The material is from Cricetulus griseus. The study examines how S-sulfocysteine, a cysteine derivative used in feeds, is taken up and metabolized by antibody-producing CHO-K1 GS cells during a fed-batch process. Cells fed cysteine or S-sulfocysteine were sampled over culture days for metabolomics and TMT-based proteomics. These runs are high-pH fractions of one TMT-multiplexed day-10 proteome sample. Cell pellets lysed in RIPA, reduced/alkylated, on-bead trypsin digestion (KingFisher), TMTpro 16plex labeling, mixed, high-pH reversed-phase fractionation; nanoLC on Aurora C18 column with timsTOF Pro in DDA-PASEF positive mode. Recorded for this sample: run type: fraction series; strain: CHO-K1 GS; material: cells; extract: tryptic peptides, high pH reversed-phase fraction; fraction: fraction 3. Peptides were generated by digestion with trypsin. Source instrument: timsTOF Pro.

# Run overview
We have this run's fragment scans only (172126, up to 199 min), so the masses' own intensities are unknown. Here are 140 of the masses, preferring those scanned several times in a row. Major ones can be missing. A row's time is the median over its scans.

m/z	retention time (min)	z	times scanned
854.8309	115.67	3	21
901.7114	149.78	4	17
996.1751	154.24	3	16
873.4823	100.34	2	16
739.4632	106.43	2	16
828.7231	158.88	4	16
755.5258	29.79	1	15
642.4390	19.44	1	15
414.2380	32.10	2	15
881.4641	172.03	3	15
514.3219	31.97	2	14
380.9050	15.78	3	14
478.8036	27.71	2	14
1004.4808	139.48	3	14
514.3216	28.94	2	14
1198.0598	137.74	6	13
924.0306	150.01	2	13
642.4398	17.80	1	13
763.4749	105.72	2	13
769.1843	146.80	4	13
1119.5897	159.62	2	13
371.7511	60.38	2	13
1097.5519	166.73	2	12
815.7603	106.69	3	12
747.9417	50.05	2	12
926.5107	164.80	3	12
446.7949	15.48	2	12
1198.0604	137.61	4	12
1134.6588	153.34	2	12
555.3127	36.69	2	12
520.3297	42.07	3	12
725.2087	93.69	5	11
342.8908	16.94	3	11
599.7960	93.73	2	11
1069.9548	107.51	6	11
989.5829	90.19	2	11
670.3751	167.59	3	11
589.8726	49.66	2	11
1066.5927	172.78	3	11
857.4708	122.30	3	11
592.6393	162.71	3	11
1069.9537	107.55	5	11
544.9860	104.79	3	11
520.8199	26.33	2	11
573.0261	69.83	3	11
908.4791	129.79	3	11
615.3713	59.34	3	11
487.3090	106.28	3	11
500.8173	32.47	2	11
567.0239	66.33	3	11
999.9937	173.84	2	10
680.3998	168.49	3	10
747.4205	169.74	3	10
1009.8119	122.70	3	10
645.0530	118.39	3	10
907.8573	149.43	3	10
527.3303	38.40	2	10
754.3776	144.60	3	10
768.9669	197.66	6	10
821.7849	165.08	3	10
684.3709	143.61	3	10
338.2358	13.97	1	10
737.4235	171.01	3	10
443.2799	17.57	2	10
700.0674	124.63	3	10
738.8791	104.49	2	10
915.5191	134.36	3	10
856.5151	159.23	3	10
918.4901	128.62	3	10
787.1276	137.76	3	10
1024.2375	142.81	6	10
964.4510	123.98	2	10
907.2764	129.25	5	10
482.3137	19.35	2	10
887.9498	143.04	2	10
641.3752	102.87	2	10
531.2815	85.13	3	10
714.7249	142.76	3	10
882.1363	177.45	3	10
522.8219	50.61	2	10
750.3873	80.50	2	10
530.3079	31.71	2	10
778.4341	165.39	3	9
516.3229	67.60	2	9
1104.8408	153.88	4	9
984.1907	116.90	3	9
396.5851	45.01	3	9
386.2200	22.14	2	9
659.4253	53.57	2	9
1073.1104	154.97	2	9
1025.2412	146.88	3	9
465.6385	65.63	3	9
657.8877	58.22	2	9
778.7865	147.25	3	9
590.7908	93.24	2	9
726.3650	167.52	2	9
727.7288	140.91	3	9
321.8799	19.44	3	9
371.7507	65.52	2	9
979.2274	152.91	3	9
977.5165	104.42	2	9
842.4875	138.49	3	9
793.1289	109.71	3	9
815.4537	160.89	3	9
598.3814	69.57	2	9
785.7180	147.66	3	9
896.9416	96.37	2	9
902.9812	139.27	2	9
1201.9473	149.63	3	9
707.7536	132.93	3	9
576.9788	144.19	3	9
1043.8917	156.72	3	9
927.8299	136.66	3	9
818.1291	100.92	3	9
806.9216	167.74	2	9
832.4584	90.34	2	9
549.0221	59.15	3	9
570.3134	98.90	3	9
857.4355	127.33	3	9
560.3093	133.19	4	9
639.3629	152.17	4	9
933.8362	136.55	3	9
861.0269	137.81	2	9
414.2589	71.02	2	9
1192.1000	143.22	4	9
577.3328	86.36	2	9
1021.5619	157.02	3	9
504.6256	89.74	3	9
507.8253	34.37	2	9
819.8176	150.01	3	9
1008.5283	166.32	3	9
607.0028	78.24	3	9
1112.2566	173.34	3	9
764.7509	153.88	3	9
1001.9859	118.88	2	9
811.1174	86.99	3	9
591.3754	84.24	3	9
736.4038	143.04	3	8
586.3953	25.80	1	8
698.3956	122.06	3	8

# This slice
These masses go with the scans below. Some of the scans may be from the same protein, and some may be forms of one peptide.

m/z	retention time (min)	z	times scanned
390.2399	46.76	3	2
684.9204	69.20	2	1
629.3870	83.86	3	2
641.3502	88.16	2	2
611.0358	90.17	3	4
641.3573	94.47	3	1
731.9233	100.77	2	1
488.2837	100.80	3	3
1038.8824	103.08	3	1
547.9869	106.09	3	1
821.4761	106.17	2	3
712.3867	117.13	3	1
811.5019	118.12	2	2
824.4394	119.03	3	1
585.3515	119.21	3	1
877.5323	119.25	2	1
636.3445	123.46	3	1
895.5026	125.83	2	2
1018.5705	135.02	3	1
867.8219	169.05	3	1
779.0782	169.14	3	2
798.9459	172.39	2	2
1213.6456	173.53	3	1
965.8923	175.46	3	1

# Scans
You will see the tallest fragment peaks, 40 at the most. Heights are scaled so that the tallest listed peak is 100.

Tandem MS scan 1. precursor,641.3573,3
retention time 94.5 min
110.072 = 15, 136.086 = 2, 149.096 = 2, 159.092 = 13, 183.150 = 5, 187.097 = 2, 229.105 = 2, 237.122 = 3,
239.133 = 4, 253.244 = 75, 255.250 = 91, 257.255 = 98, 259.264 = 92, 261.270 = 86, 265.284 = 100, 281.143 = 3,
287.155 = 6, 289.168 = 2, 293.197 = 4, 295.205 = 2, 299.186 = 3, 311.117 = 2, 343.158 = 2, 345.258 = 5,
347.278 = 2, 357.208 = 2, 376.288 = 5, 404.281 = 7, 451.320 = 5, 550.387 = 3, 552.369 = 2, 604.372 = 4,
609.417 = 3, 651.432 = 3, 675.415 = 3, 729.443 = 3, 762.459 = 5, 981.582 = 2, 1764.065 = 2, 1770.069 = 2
Peptide candidates:
  (+304.21)-WLASAADDHTVK(+304.21) (confidence 90%)
Fragment ions: 110.072 (Imm-H), 159.092 (Imm-W), 762.459 (b(4)), 451.320 (y(1)), 604.372 (b(2)), 675.415 (b(3)), 651.432 (y(3)), 550.387 (y(2))

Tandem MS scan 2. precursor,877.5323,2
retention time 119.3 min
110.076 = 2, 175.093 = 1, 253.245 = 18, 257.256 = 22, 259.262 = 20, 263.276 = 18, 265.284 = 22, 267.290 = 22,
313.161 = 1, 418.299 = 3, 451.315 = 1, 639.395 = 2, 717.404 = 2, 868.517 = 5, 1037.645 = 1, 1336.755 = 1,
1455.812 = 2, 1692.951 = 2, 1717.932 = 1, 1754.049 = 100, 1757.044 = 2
Peptide candidates:
  (+304.21)-LPSDATLLTSK(+304.21) (confidence 90%)
Fragment ions: 1754.049 (p), 868.517 (p-H2O²⁺), 418.299 (b(1)), 639.395 (y(3)), 717.404 (b(4)), 1336.755 (y(10)), 1037.645 (y(7)), 451.315 (y(1))

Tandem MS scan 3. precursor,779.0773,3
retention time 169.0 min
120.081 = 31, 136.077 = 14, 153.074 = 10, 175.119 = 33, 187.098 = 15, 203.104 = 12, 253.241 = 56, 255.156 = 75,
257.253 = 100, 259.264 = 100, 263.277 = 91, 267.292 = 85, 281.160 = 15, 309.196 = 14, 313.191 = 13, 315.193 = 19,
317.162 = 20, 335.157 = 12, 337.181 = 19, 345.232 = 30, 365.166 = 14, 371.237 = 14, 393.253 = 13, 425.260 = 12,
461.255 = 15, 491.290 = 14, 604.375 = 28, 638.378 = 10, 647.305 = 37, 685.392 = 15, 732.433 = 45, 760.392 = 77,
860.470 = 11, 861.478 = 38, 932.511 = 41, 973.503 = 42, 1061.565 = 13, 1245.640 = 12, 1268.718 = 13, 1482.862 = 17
Peptide candidates:
  (+304.21)-WLQEAETTVNVLADASQR (confidence 99%)
Fragment ions: 760.392 (y(7)), 732.433 (b(3)), 973.503 (y(9)), 932.511 (b(5)), 861.478 (b(4)), 647.305 (y(6)), 175.119 (y(1)), 604.375 (b(2)), 187.098 (y(3)-NH3²⁺), 491.290 (b(1)), 1061.565 (b(6)), 1245.640 (b(8)-H2O)

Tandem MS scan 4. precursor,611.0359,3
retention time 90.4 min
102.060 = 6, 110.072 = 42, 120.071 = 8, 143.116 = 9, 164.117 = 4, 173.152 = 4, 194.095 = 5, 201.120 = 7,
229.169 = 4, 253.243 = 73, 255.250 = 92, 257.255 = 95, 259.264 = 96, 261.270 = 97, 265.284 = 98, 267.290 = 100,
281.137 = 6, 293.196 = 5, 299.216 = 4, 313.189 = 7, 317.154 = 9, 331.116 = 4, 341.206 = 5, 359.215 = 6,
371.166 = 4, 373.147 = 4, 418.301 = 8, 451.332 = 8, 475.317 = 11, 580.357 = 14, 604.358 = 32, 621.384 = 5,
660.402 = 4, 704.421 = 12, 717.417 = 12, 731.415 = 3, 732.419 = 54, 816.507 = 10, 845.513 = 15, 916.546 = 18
Peptide candidates:
  (+304.21)-LGEQIAVVHEK(+304.21) (confidence 99%)
Fragment ions: 732.419 (b(4)), 110.072 (Imm-H), 604.358 (b(3)), 916.546 (b(6)), 845.513 (b(5)), 580.357 (y(2)), 704.421 (a(4)), 717.417 (y(3)), 475.317 (b(2)), 418.301 (b(1)), 313.189 (internal QIA), 359.215 (y(3)²⁺)

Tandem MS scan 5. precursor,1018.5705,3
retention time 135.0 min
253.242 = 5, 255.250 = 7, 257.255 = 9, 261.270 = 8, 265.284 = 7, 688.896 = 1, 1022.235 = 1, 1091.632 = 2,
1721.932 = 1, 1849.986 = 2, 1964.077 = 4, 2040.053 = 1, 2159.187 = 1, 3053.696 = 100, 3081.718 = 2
Peptide candidates:
  (+304.21)-EASK(+304.21)PSPAMDVQLPVPNLEVPAR (confidence 60%)
Fragment ions: 1849.986 (b(12)), 1721.932 (b(11)), 2159.187 (b(15)), 688.896 (b(8)²⁺)

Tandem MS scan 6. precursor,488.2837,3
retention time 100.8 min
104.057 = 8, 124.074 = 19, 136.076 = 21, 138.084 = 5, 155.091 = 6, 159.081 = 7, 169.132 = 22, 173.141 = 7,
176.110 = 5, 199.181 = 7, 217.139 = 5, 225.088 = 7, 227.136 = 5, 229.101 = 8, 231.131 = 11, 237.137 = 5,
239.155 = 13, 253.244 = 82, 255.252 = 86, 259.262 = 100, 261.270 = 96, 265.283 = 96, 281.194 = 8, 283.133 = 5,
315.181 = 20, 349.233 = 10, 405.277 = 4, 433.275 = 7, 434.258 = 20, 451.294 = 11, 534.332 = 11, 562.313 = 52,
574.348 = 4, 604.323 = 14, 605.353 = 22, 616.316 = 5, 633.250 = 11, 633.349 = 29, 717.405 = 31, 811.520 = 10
Peptide candidates:
  (+304.21)-EQAIILMNAR (confidence 99%)
Fragment ions: 562.313 (b(2)), 717.405 (y(6)), 633.349 (b(3)), 605.353 (a(3)), 434.258 (b(1)), 604.323 (y(5)), 616.316 (b(3)-NH3)

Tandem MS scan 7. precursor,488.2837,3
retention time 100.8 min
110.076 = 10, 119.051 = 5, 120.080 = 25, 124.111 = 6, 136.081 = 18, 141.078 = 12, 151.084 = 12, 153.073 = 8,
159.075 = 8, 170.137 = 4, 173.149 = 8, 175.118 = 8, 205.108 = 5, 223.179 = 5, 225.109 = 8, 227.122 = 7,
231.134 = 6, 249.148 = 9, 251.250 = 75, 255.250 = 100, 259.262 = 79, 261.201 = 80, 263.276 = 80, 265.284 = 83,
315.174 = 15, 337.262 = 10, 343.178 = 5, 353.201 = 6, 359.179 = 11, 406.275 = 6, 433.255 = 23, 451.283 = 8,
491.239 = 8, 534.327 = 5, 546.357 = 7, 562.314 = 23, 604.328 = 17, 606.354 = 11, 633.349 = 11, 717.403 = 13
Same precursor as scan 6 and at about the same time. Shared peaks include that scan's b(2), b(3), y(5) and y(6).
Peptide candidates:
  (+304.21)-EQAIILMNAR (confidence 90%)
Fragment ions: 562.314 (b(2)), 604.328 (y(5)), 717.403 (y(6)), 633.349 (b(3)), 491.239 (y(4)), 175.118 (y(1))

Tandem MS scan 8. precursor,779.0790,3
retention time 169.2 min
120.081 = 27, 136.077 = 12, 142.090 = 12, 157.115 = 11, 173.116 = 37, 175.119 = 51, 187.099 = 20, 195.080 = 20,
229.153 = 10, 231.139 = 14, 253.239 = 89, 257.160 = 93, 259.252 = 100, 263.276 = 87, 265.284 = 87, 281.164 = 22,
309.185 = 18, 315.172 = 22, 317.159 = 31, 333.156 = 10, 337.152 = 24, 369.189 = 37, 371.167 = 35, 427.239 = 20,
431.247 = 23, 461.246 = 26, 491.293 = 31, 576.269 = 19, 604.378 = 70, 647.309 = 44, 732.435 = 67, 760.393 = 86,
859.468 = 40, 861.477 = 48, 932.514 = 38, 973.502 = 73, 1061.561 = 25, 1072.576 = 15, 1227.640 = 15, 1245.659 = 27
The same precursor as scan 3 and at about the same time. Shared peaks include scan 3's b(3), b(4), b(5), b(6), y(1), y(6), y(7) and y(9).
Peptide candidates:
  (+304.21)-WLQEAETTVNVLADASQR (confidence 99%)
Fragment ions: 760.393 (y(7)), 973.502 (y(9)), 604.378 (b(2)), 732.435 (b(3)), 175.119 (y(1)), 861.477 (b(4)), 647.309 (y(6)), 859.468 (y(8)), 932.514 (b(5)), 491.293 (b(1)), 461.246 (y(4)), 1061.561 (b(6)), 576.269 (y(5)), 1072.576 (y(10))

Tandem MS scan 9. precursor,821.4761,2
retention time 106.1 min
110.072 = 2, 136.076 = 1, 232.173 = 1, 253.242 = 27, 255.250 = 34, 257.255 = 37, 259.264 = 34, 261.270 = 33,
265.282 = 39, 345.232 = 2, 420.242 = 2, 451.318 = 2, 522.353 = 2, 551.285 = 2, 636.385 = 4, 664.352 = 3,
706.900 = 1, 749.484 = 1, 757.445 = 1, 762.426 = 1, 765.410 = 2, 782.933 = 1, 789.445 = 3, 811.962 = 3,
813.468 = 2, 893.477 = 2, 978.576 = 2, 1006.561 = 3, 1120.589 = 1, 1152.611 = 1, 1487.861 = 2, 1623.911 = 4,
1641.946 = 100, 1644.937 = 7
Peptide candidates:
  (+304.21)-DMLTQLNAK(+304.21) (confidence 90%)
Fragment ions: 1641.946 (p), 1006.561 (b(6)), 522.353 (y(2)), 451.318 (y(1)), 978.576 (y(6)), 420.242 (b(1)), 893.477 (b(5)), 551.285 (b(2)), 765.410 (b(4)), 749.484 (y(4)), 1120.589 (b(7))

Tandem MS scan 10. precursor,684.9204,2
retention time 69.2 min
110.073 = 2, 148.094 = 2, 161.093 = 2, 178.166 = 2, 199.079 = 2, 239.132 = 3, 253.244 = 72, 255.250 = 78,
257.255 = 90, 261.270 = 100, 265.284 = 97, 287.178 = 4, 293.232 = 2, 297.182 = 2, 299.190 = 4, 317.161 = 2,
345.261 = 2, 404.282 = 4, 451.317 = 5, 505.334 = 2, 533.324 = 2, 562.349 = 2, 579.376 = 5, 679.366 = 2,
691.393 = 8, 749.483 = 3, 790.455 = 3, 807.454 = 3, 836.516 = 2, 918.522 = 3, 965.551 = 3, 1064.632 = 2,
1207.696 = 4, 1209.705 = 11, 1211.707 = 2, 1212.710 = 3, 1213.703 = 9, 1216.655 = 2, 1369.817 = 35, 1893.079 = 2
Peptide candidates:
  (+304.21)-VESAVQK(+304.21) (confidence 90%)
Fragment ions: 691.393 (b(4)), 451.317 (y(1)), 579.376 (y(2)), 404.282 (b(1)), 918.522 (b(6)), 749.483 (y(4)), 965.551 (y(6)), 790.455 (b(5)), 505.334 (a(2)), 836.516 (y(5)), 533.324 (b(2)), 562.349 (y(2)-NH3)

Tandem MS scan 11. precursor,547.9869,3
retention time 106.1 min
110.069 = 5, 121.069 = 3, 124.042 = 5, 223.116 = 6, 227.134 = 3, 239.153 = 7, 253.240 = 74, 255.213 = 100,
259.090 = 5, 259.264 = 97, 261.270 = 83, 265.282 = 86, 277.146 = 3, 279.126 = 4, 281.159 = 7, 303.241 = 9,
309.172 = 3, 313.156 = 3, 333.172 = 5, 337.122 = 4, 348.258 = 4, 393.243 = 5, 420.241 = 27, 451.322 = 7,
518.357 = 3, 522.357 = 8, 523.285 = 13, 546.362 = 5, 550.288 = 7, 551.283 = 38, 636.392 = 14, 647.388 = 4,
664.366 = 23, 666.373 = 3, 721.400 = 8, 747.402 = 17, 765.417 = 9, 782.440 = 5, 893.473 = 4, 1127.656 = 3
Same neutral mass as scan 9, at another charge and at about the same time. Recurring here: that scan's b(1), b(2), b(4), b(5), y(1) and y(2).
Peptide candidates:
  (+304.21)-DMLTQLNAK(+304.21) (confidence 99%)
Fragment ions: 551.283 (b(2)), 420.241 (b(1)), 664.366 (b(3)), 747.402 (b(4)-H2O), 523.285 (a(2)), 765.417 (b(4)), 522.357 (y(2)), 451.322 (y(1)), 893.473 (b(5))

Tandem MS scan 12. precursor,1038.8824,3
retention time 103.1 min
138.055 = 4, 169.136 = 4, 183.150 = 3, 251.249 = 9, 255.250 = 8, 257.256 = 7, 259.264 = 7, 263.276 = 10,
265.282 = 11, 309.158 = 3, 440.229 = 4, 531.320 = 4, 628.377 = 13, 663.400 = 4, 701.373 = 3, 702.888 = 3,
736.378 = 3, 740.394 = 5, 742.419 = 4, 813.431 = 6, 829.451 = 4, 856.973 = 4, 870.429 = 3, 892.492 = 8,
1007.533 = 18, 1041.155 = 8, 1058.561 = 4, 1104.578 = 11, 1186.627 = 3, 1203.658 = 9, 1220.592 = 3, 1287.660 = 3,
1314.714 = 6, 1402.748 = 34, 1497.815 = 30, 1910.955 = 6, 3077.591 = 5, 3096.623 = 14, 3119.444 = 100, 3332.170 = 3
Peptide candidates:
  (+304.21)-TGTVTQDPVQASQPLTQQTSNPGVSLR (confidence 99%)
Fragment ions: 1402.748 (b(11)), 1497.815 (y(14)), 1007.533 (b(7)), 628.377 (y(6)), 1104.578 (b(8)), 1203.658 (b(9)), 892.492 (b(6)), 813.431 (y(15)²⁺), 740.394 (y(14)-H2O²⁺), 742.419 (y(7)), 829.451 (y(8)), 1058.561 (y(10)), 663.400 (b(4)), 531.320 (y(5)), 1287.660 (y(12)), 1186.627 (y(11))

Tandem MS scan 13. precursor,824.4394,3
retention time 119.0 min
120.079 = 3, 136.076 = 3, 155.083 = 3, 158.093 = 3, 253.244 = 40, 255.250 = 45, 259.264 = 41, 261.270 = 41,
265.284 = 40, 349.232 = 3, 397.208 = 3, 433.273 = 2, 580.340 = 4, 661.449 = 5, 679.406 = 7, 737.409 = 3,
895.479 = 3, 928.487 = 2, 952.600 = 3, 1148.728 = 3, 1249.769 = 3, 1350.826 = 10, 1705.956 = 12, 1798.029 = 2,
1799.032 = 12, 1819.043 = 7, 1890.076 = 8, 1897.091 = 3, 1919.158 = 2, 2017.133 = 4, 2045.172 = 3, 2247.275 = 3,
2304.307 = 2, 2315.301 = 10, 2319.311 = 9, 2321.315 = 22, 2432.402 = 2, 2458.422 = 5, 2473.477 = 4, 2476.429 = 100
Peptide candidates:
  (+304.21)-LNVLSSGC(+57.02)VYEEGPGPGK(+304.21) (confidence 60%)
Fragment ions: 136.076 (Imm-Y)

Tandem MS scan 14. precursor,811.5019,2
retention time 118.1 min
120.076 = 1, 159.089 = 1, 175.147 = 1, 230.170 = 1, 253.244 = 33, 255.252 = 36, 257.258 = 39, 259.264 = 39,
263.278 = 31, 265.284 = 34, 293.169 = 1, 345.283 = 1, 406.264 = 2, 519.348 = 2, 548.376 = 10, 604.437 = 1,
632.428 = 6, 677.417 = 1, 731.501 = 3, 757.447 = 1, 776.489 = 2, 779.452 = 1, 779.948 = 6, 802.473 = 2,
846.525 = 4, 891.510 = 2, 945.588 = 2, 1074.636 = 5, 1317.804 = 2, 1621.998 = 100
Peptide candidates:
  (+304.21)-TLLVDVEPK(+304.21) (confidence 90%)
Fragment ions: 1621.998 (p), 548.376 (y(2)), 632.428 (b(3)), 1074.636 (b(7)), 846.525 (b(5)), 731.501 (b(4)), 891.510 (y(5)), 406.264 (b(1)), 945.588 (b(6)), 519.348 (b(2)), 776.489 (y(4)), 677.417 (y(3)), 604.437 (a(3))

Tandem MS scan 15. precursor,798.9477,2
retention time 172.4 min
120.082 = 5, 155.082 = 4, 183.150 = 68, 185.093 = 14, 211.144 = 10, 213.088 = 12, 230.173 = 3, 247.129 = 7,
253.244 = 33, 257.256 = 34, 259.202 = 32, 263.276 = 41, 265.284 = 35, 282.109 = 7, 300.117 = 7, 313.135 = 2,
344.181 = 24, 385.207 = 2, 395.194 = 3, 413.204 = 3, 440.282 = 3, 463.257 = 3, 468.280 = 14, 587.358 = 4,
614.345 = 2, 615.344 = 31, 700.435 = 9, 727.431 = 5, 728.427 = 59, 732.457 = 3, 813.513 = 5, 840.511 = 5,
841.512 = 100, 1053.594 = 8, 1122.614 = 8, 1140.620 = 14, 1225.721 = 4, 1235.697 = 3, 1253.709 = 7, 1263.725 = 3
Peptide candidates:
  (+304.21)-YFILPDSLPLD (confidence 99%)
Fragment ions: 841.512 (b(4)), 183.150 (internal LP-CO), 728.427 (b(3)), 615.344 (b(2)), 344.181 (y(3)), 468.280 (b(1)), 185.093 (internal PD-CO), 1140.620 (b(7)), 213.088 (internal PD), 211.144 (internal LP), 700.435 (a(3)), 1053.594 (b(6)), 1122.614 (b(7)-H2O), 247.129 (y(2)), 282.109 (internal PDS-H2O), 1253.709 (b(8)), 300.117 (internal PDS), 813.513 (a(4)), 120.082 (Imm-F), 1225.721 (a(8)), 440.282 (a(1)), 1235.697 (b(8)-H2O), 413.204 (internal LPDS)

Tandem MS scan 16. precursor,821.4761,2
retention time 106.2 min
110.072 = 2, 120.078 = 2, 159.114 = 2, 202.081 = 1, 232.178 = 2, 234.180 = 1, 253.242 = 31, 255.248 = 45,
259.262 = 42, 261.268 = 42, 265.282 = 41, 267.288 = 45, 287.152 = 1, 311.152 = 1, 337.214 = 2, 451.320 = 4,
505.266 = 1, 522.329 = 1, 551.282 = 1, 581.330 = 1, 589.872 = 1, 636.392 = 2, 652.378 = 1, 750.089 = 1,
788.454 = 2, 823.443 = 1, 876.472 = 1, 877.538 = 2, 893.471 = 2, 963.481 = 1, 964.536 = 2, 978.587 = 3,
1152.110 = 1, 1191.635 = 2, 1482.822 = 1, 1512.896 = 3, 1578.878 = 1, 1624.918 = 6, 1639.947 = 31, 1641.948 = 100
Same precursor as scan 9 and at about the same time. The peaks in common include scan 9's b(2), b(5), y(1) and y(6).
Peptide candidates:
  (+304.21)-DMLTQLNAK(+304.21) (confidence 90%)
Fragment ions: 1641.948 (p), 451.320 (y(1)), 978.587 (y(6)), 893.471 (b(5)), 877.538 (y(5)), 1191.635 (b(8)), 636.392 (y(3)), 551.282 (b(2))

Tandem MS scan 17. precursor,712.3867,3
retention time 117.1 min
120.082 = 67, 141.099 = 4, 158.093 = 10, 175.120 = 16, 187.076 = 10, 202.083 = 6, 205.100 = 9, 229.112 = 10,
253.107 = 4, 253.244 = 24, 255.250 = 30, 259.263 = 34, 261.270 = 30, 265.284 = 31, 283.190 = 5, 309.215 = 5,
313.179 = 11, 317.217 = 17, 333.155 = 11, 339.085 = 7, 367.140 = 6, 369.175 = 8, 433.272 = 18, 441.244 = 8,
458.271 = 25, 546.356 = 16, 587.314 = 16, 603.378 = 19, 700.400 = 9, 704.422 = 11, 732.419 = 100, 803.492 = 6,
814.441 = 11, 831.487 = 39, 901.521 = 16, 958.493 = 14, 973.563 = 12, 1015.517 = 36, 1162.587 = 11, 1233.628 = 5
Peptide candidates:
  (+304.21)-QLGEVAAFGGSNIEPSVR (confidence 99%)
Fragment ions: 732.419 (b(4)), 120.082 (Imm-F), 831.487 (b(5)), 1015.517 (y(10)), 458.271 (y(4)), 603.378 (b(3)), 433.272 (b(1)), 546.356 (b(2)), 175.120 (y(1)), 587.314 (y(5)), 958.493 (y(9)), 973.563 (b(7)), 333.155 (internal AFGG), 814.441 (y(7)), 704.422 (a(4)), 1162.587 (y(11)), 158.093 (y(1)-NH3), 700.400 (y(6)), 441.244 (y(4)-NH3), 803.492 (a(5)), 202.083 (internal SN), 1233.628 (y(12))

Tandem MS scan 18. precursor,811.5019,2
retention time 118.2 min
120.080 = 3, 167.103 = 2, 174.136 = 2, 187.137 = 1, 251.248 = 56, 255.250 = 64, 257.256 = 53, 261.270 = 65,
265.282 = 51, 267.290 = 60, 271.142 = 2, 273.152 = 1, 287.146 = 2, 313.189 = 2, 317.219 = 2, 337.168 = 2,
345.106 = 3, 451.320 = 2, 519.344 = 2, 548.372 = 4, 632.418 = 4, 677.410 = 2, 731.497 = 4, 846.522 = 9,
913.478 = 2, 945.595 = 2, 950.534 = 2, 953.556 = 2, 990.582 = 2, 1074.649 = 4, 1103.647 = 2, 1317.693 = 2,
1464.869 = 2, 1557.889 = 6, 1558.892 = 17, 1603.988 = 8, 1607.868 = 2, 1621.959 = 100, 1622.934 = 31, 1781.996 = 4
The same precursor as scan 14 and at about the same time. Recurring here: that scan's b(2), b(3), b(4), b(5), b(6), b(7), y(2) and y(3).
Peptide candidates:
  (+304.21)-TLLVDVEPK(+304.21) (confidence 85%)
Fragment ions: 846.522 (b(5)), 632.418 (b(3)), 548.372 (y(2)), 1074.649 (b(7)), 731.497 (b(4)), 519.344 (b(2)), 990.582 (y(6)), 945.595 (b(6)), 451.320 (y(1)), 1103.647 (y(7)), 677.410 (y(3))

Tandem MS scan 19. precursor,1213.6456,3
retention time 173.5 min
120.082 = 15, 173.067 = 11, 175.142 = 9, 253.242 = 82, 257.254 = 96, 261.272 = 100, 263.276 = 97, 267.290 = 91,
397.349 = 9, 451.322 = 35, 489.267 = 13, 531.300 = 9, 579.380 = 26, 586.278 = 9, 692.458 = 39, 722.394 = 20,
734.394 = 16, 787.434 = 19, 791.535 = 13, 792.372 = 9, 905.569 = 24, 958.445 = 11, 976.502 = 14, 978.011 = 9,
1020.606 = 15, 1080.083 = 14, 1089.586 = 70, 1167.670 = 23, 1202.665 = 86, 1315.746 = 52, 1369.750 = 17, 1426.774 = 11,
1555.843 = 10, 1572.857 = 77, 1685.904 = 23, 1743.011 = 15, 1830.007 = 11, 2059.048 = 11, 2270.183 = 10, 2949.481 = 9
Peptide candidates: no peptide assigned

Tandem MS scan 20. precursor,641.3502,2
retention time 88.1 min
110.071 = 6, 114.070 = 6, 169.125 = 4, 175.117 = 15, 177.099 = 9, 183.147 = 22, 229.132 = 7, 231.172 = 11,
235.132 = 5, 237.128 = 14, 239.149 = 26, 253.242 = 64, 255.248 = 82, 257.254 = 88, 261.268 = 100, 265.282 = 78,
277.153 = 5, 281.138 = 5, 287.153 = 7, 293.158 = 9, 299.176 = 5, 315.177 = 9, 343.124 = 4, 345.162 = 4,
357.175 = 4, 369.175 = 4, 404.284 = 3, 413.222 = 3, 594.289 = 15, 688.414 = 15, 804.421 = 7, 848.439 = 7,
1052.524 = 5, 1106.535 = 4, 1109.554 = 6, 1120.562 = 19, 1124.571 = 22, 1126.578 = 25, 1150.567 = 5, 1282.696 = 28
Peptide candidates:
  (+304.21)-EC(+57.02)PIVGFR (confidence 90%)
Fragment ions: 175.117 (y(1)), 688.414 (y(6)), 594.289 (b(2)), 804.421 (b(4)), 848.439 (y(7))

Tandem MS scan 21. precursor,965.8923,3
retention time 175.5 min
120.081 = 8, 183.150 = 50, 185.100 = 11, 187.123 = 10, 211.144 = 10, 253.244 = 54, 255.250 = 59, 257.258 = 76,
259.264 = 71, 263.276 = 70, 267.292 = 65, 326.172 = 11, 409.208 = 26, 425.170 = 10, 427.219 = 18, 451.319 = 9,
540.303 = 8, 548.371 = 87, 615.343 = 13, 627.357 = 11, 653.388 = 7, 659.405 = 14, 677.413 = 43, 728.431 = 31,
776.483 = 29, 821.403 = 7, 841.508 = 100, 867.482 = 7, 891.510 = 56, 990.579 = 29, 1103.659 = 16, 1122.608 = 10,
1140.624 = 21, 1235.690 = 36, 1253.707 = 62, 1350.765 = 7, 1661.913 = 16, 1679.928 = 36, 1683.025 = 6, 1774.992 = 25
Against scan 14, this peptide measures about 1273.67 Da heavier. Shared peaks include that scan's y(2), y(3), y(4) and y(5). Moved by the same mass: that scan's b(1) to 1679.928 (b(12) here).
Peptide candidates:
  (+304.21)-YFILPDSLPLDTLLVDVEPK(+304.21) (confidence 99%)
Fragment ions: 841.508 (b(4)), 548.371 (y(2)), 1253.707 (b(8)), 891.510 (y(5)), 183.150 (internal LP-CO), 677.413 (y(3)), 1679.928 (b(12)), 1235.690 (b(8)-H2O), 728.431 (b(3)), 776.483 (y(4)), 990.579 (y(6)), 1774.992 (b(13)-H2O), 1140.624 (b(7)), 427.219 (internal PLDT), 1103.659 (y(7)), 1661.913 (b(12)-H2O), 659.405 (y(9)²⁺), 615.343 (b(2)), 326.172 (internal LPD), 1122.608 (b(7)-H2O), 211.144 (internal LP), 451.319 (y(1)), 540.303 (internal PLDTL), 120.081 (Imm-F), 1350.765 (b(9)), 653.388 (internal PLDTLL)

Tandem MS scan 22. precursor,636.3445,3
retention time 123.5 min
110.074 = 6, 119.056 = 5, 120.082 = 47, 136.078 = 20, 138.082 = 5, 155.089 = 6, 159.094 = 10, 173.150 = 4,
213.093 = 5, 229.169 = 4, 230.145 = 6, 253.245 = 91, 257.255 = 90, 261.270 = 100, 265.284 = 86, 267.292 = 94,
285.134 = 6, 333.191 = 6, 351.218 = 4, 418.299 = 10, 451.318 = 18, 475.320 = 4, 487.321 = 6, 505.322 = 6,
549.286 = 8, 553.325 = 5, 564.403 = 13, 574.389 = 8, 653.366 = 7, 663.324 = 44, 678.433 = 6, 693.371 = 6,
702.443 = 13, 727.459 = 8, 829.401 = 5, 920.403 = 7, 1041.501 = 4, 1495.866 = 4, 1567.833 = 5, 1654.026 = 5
Peptide candidates:
  (+304.21)-DENPC(+57.02)FLYLK(+304.21) (confidence 99%)
Fragment ions: 120.082 (Imm-F), 663.324 (b(3)), 136.078 (Imm-Y), 451.318 (y(1)), 564.403 (y(2)), 727.459 (y(3)), 549.286 (b(2)), 920.403 (b(5))

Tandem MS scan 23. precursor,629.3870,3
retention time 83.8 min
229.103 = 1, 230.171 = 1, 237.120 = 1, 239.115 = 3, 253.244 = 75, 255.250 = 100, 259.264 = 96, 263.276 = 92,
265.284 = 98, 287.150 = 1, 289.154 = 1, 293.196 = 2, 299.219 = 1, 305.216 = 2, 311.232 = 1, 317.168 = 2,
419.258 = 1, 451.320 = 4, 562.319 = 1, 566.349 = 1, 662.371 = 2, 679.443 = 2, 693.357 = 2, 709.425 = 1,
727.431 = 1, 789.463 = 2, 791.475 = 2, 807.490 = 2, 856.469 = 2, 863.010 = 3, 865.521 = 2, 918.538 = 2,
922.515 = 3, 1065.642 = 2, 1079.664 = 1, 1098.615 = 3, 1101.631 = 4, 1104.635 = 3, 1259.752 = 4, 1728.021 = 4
Peptide candidates:
  (+304.21)-NIK(+304.21)DQLDK(+304.21) (confidence 90%)
Fragment ions: 451.320 (y(1)), 922.515 (y(5)), 807.490 (y(4)), 305.216 (cleaved tag), 709.425 (b(7)-H2O²⁺), 1079.664 (b(4)), 419.258 (b(1)), 566.349 (y(2))

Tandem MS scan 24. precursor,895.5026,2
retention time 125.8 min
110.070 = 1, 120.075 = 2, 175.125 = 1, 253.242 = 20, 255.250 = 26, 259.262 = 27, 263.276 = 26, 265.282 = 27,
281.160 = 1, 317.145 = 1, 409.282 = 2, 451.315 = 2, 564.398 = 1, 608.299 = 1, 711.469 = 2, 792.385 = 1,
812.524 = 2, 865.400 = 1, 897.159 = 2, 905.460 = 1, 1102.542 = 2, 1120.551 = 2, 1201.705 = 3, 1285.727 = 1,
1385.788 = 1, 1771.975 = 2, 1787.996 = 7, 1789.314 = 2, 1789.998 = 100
Peptide candidates:
  (+304.21)-GMDEQLTFLK(+304.21) (confidence 90%)
Fragment ions: 1789.998 (p), 711.469 (y(3)), 812.524 (y(4)), 451.315 (y(1)), 608.299 (b(3)), 564.398 (y(2)), 865.400 (b(5))

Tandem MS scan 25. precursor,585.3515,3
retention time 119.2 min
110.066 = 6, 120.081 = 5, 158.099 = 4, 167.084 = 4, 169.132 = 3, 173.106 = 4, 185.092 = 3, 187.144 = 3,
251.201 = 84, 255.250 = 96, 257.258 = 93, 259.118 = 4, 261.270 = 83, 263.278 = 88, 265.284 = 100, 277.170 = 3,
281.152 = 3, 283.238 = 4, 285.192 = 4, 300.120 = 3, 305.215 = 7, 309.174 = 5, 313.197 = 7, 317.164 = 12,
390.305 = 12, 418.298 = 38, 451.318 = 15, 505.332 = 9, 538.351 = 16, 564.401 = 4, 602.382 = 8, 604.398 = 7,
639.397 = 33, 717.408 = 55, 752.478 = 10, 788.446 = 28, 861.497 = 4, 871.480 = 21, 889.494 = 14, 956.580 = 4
The same neutral mass as scan 2, at another charge and at about the same time. The peaks in common include that scan's b(1), b(4), y(1) and y(3).
Peptide candidates:
  (+304.21)-LPSDATLLTSK(+304.21) (confidence 90%)
Fragment ions: 717.408 (b(4)), 418.298 (b(1)), 639.397 (y(3)), 788.446 (b(5)), 871.480 (b(6)-H2O), 538.351 (y(2)), 451.318 (y(1)), 889.494 (b(6)), 390.305 (a(1)), 752.478 (y(4)), 602.382 (b(3)), 305.215 (cleaved tag), 861.497 (a(6)), 300.120 (internal PSD)

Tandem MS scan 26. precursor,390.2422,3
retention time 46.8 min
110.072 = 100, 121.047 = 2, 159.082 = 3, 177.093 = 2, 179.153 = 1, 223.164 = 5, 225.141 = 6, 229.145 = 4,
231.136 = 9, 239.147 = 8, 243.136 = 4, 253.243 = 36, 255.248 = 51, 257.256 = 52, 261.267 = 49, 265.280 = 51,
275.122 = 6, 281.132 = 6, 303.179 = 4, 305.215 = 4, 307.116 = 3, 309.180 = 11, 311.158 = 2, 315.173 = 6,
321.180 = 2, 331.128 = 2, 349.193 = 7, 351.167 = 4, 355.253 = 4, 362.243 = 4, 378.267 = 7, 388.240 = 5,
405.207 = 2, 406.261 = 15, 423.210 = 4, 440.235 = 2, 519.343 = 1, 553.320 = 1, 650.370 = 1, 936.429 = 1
Peptide candidates:
  (+304.21)-TIPIHQR (confidence 75%)
Fragment ions: 110.072 (Imm-H), 406.261 (b(1)), 378.267 (a(1)), 305.215 (cleaved tag), 303.179 (y(2)), 423.210 (y(3)-NH3), 440.235 (y(3)), 553.320 (y(4)), 519.343 (b(2)), 650.370 (y(5))

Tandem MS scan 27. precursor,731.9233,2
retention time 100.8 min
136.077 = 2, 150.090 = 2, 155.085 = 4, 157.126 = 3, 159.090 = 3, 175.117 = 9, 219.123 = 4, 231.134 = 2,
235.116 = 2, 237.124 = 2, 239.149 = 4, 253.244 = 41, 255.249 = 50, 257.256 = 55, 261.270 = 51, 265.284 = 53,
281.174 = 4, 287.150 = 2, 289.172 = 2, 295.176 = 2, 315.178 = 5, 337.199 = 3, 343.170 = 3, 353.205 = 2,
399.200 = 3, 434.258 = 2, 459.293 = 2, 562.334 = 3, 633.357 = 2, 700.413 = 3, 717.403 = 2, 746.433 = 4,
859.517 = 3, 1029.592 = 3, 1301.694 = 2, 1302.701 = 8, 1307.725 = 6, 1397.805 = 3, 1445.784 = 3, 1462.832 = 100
The same neutral mass as scan 6, at another charge and at about the same time. The peaks in common include that scan's b(1), b(3) and y(6).
Peptide candidates:
  (+304.21)-EQAIILMNAR (confidence 90%)
Fragment ions: 1462.832 (p), 175.117 (y(1)), 746.433 (b(4)), 343.170 (y(3)-NH3), 859.517 (b(5)), 1029.592 (y(9)), 633.357 (b(3)), 717.403 (y(6)), 434.258 (b(1))

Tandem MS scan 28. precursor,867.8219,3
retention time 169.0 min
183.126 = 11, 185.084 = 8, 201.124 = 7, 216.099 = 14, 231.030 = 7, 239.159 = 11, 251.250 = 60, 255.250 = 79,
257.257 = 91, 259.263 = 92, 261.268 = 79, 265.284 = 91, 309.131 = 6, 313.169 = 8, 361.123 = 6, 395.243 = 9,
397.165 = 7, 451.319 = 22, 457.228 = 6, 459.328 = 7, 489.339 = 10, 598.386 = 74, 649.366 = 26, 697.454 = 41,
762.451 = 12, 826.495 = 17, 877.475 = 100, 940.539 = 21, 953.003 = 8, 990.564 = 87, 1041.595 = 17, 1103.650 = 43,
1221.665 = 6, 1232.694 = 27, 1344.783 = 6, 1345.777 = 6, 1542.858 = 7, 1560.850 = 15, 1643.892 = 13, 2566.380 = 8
Peptide candidates:
  (+304.21)-ALC(+57.02)LDLLELNTTNEVFK(+304.21) (confidence 99%)
Fragment ions: 877.475 (b(5)), 990.564 (b(6)), 598.386 (y(2)), 1103.650 (b(7)), 697.454 (y(3)), 1232.694 (b(8)), 649.366 (b(3)), 451.319 (y(1)), 940.539 (y(5)), 826.495 (y(4)), 1041.595 (y(6)), 1560.850 (b(11)), 216.099 (internal NT), 1643.892 (b(12)-H2O), 762.451 (b(4)), 489.339 (b(2)), 1542.858 (b(11)-H2O), 1345.777 (b(9))

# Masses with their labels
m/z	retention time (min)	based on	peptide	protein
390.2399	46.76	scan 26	(+304.21)-TIPIHQR (uncertain)	Utrn, if the peptide is right
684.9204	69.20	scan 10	(+304.21)-VESAVQK(+304.21)	Utrn
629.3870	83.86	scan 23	(+304.21)-NIK(+304.21)DQLDK(+304.21)	Utrn
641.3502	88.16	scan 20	(+304.21)-EC(+57.02)PIVGFR	Utrn
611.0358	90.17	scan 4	(+304.21)-LGEQIAVVHEK(+304.21)	Utrn
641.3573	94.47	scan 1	(+304.21)-WLASAADDHTVK(+304.21)	Katnb1
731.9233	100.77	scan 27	(+304.21)-EQAIILMNAR	Utrn
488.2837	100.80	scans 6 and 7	(+304.21)-EQAIILMNAR	Utrn
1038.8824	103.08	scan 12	(+304.21)-TGTVTQDPVQASQPLTQQTSNPGVSLR	Katnb1
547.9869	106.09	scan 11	(+304.21)-DMLTQLNAK(+304.21)	Utrn
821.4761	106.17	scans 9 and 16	(+304.21)-DMLTQLNAK(+304.21)	Utrn
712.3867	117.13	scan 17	(+304.21)-QLGEVAAFGGSNIEPSVR	Utrn
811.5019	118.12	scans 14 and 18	(+304.21)-TLLVDVEPK(+304.21)	Snrpd1
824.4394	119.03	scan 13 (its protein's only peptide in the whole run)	(+304.21)-LNVLSSGC(+57.02)VYEEGPGPGK(+304.21) (uncertain)	Hlcs, if the peptide is right (rests on one peptide)
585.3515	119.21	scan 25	(+304.21)-LPSDATLLTSK(+304.21)	TBC1 domain family, member 10a (A0A3L7INU7)
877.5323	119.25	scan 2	(+304.21)-LPSDATLLTSK(+304.21)	TBC1 domain family, member 10a (A0A3L7INU7)
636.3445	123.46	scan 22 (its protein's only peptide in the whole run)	(+304.21)-DENPC(+57.02)FLYLK(+304.21)	C3H10orf88 (rests on one peptide)
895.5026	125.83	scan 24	(+304.21)-GMDEQLTFLK(+304.21)	Utrn
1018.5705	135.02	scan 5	(+304.21)-EASK(+304.21)PSPAMDVQLPVPNLEVPAR (uncertain)	Katnb1, if the peptide is right
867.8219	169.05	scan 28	(+304.21)-ALC(+57.02)LDLLELNTTNEVFK(+304.21)	Utrn
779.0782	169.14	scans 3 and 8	(+304.21)-WLQEAETTVNVLADASQR	Utrn
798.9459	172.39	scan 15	(+304.21)-YFILPDSLPLD	Snrpd1
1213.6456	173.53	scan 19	no label	-
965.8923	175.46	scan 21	(+304.21)-YFILPDSLPLDTLLVDVEPK(+304.21)	Snrpd1

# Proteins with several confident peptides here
- Scans 1 and 12: 2 peptides of Katanin p80 WD40 repeat-containing subunit B1 (Katnb1, A0A8C2LKX1). These scans cover residues 161-172 and 308-334 of its 655 residues. Scan 5 may belong here too.
- Scans 3, 4, 6, 7, 8, 9, 10, 11, 16, 17, 20, 23, 24, 27 and 28: 10 peptides of Utrophin (Utrn, A0A8C2MXZ2). These scans cover residues 1513-1522, 1709-1718, 1913-1931, 1949-1957, 2104-2110, 2456-2473, 2873-2889, 3002-3019 and 3073-3080 of its 3430 residues. Scan 26 may belong here too.
- Scans 14, 15, 18 and 21: 3 peptides of Small nuclear ribonucleoprotein Sm D1 (Snrpd1, A0A8C2MQG7). These scans cover residues 71-90 of its 123 residues.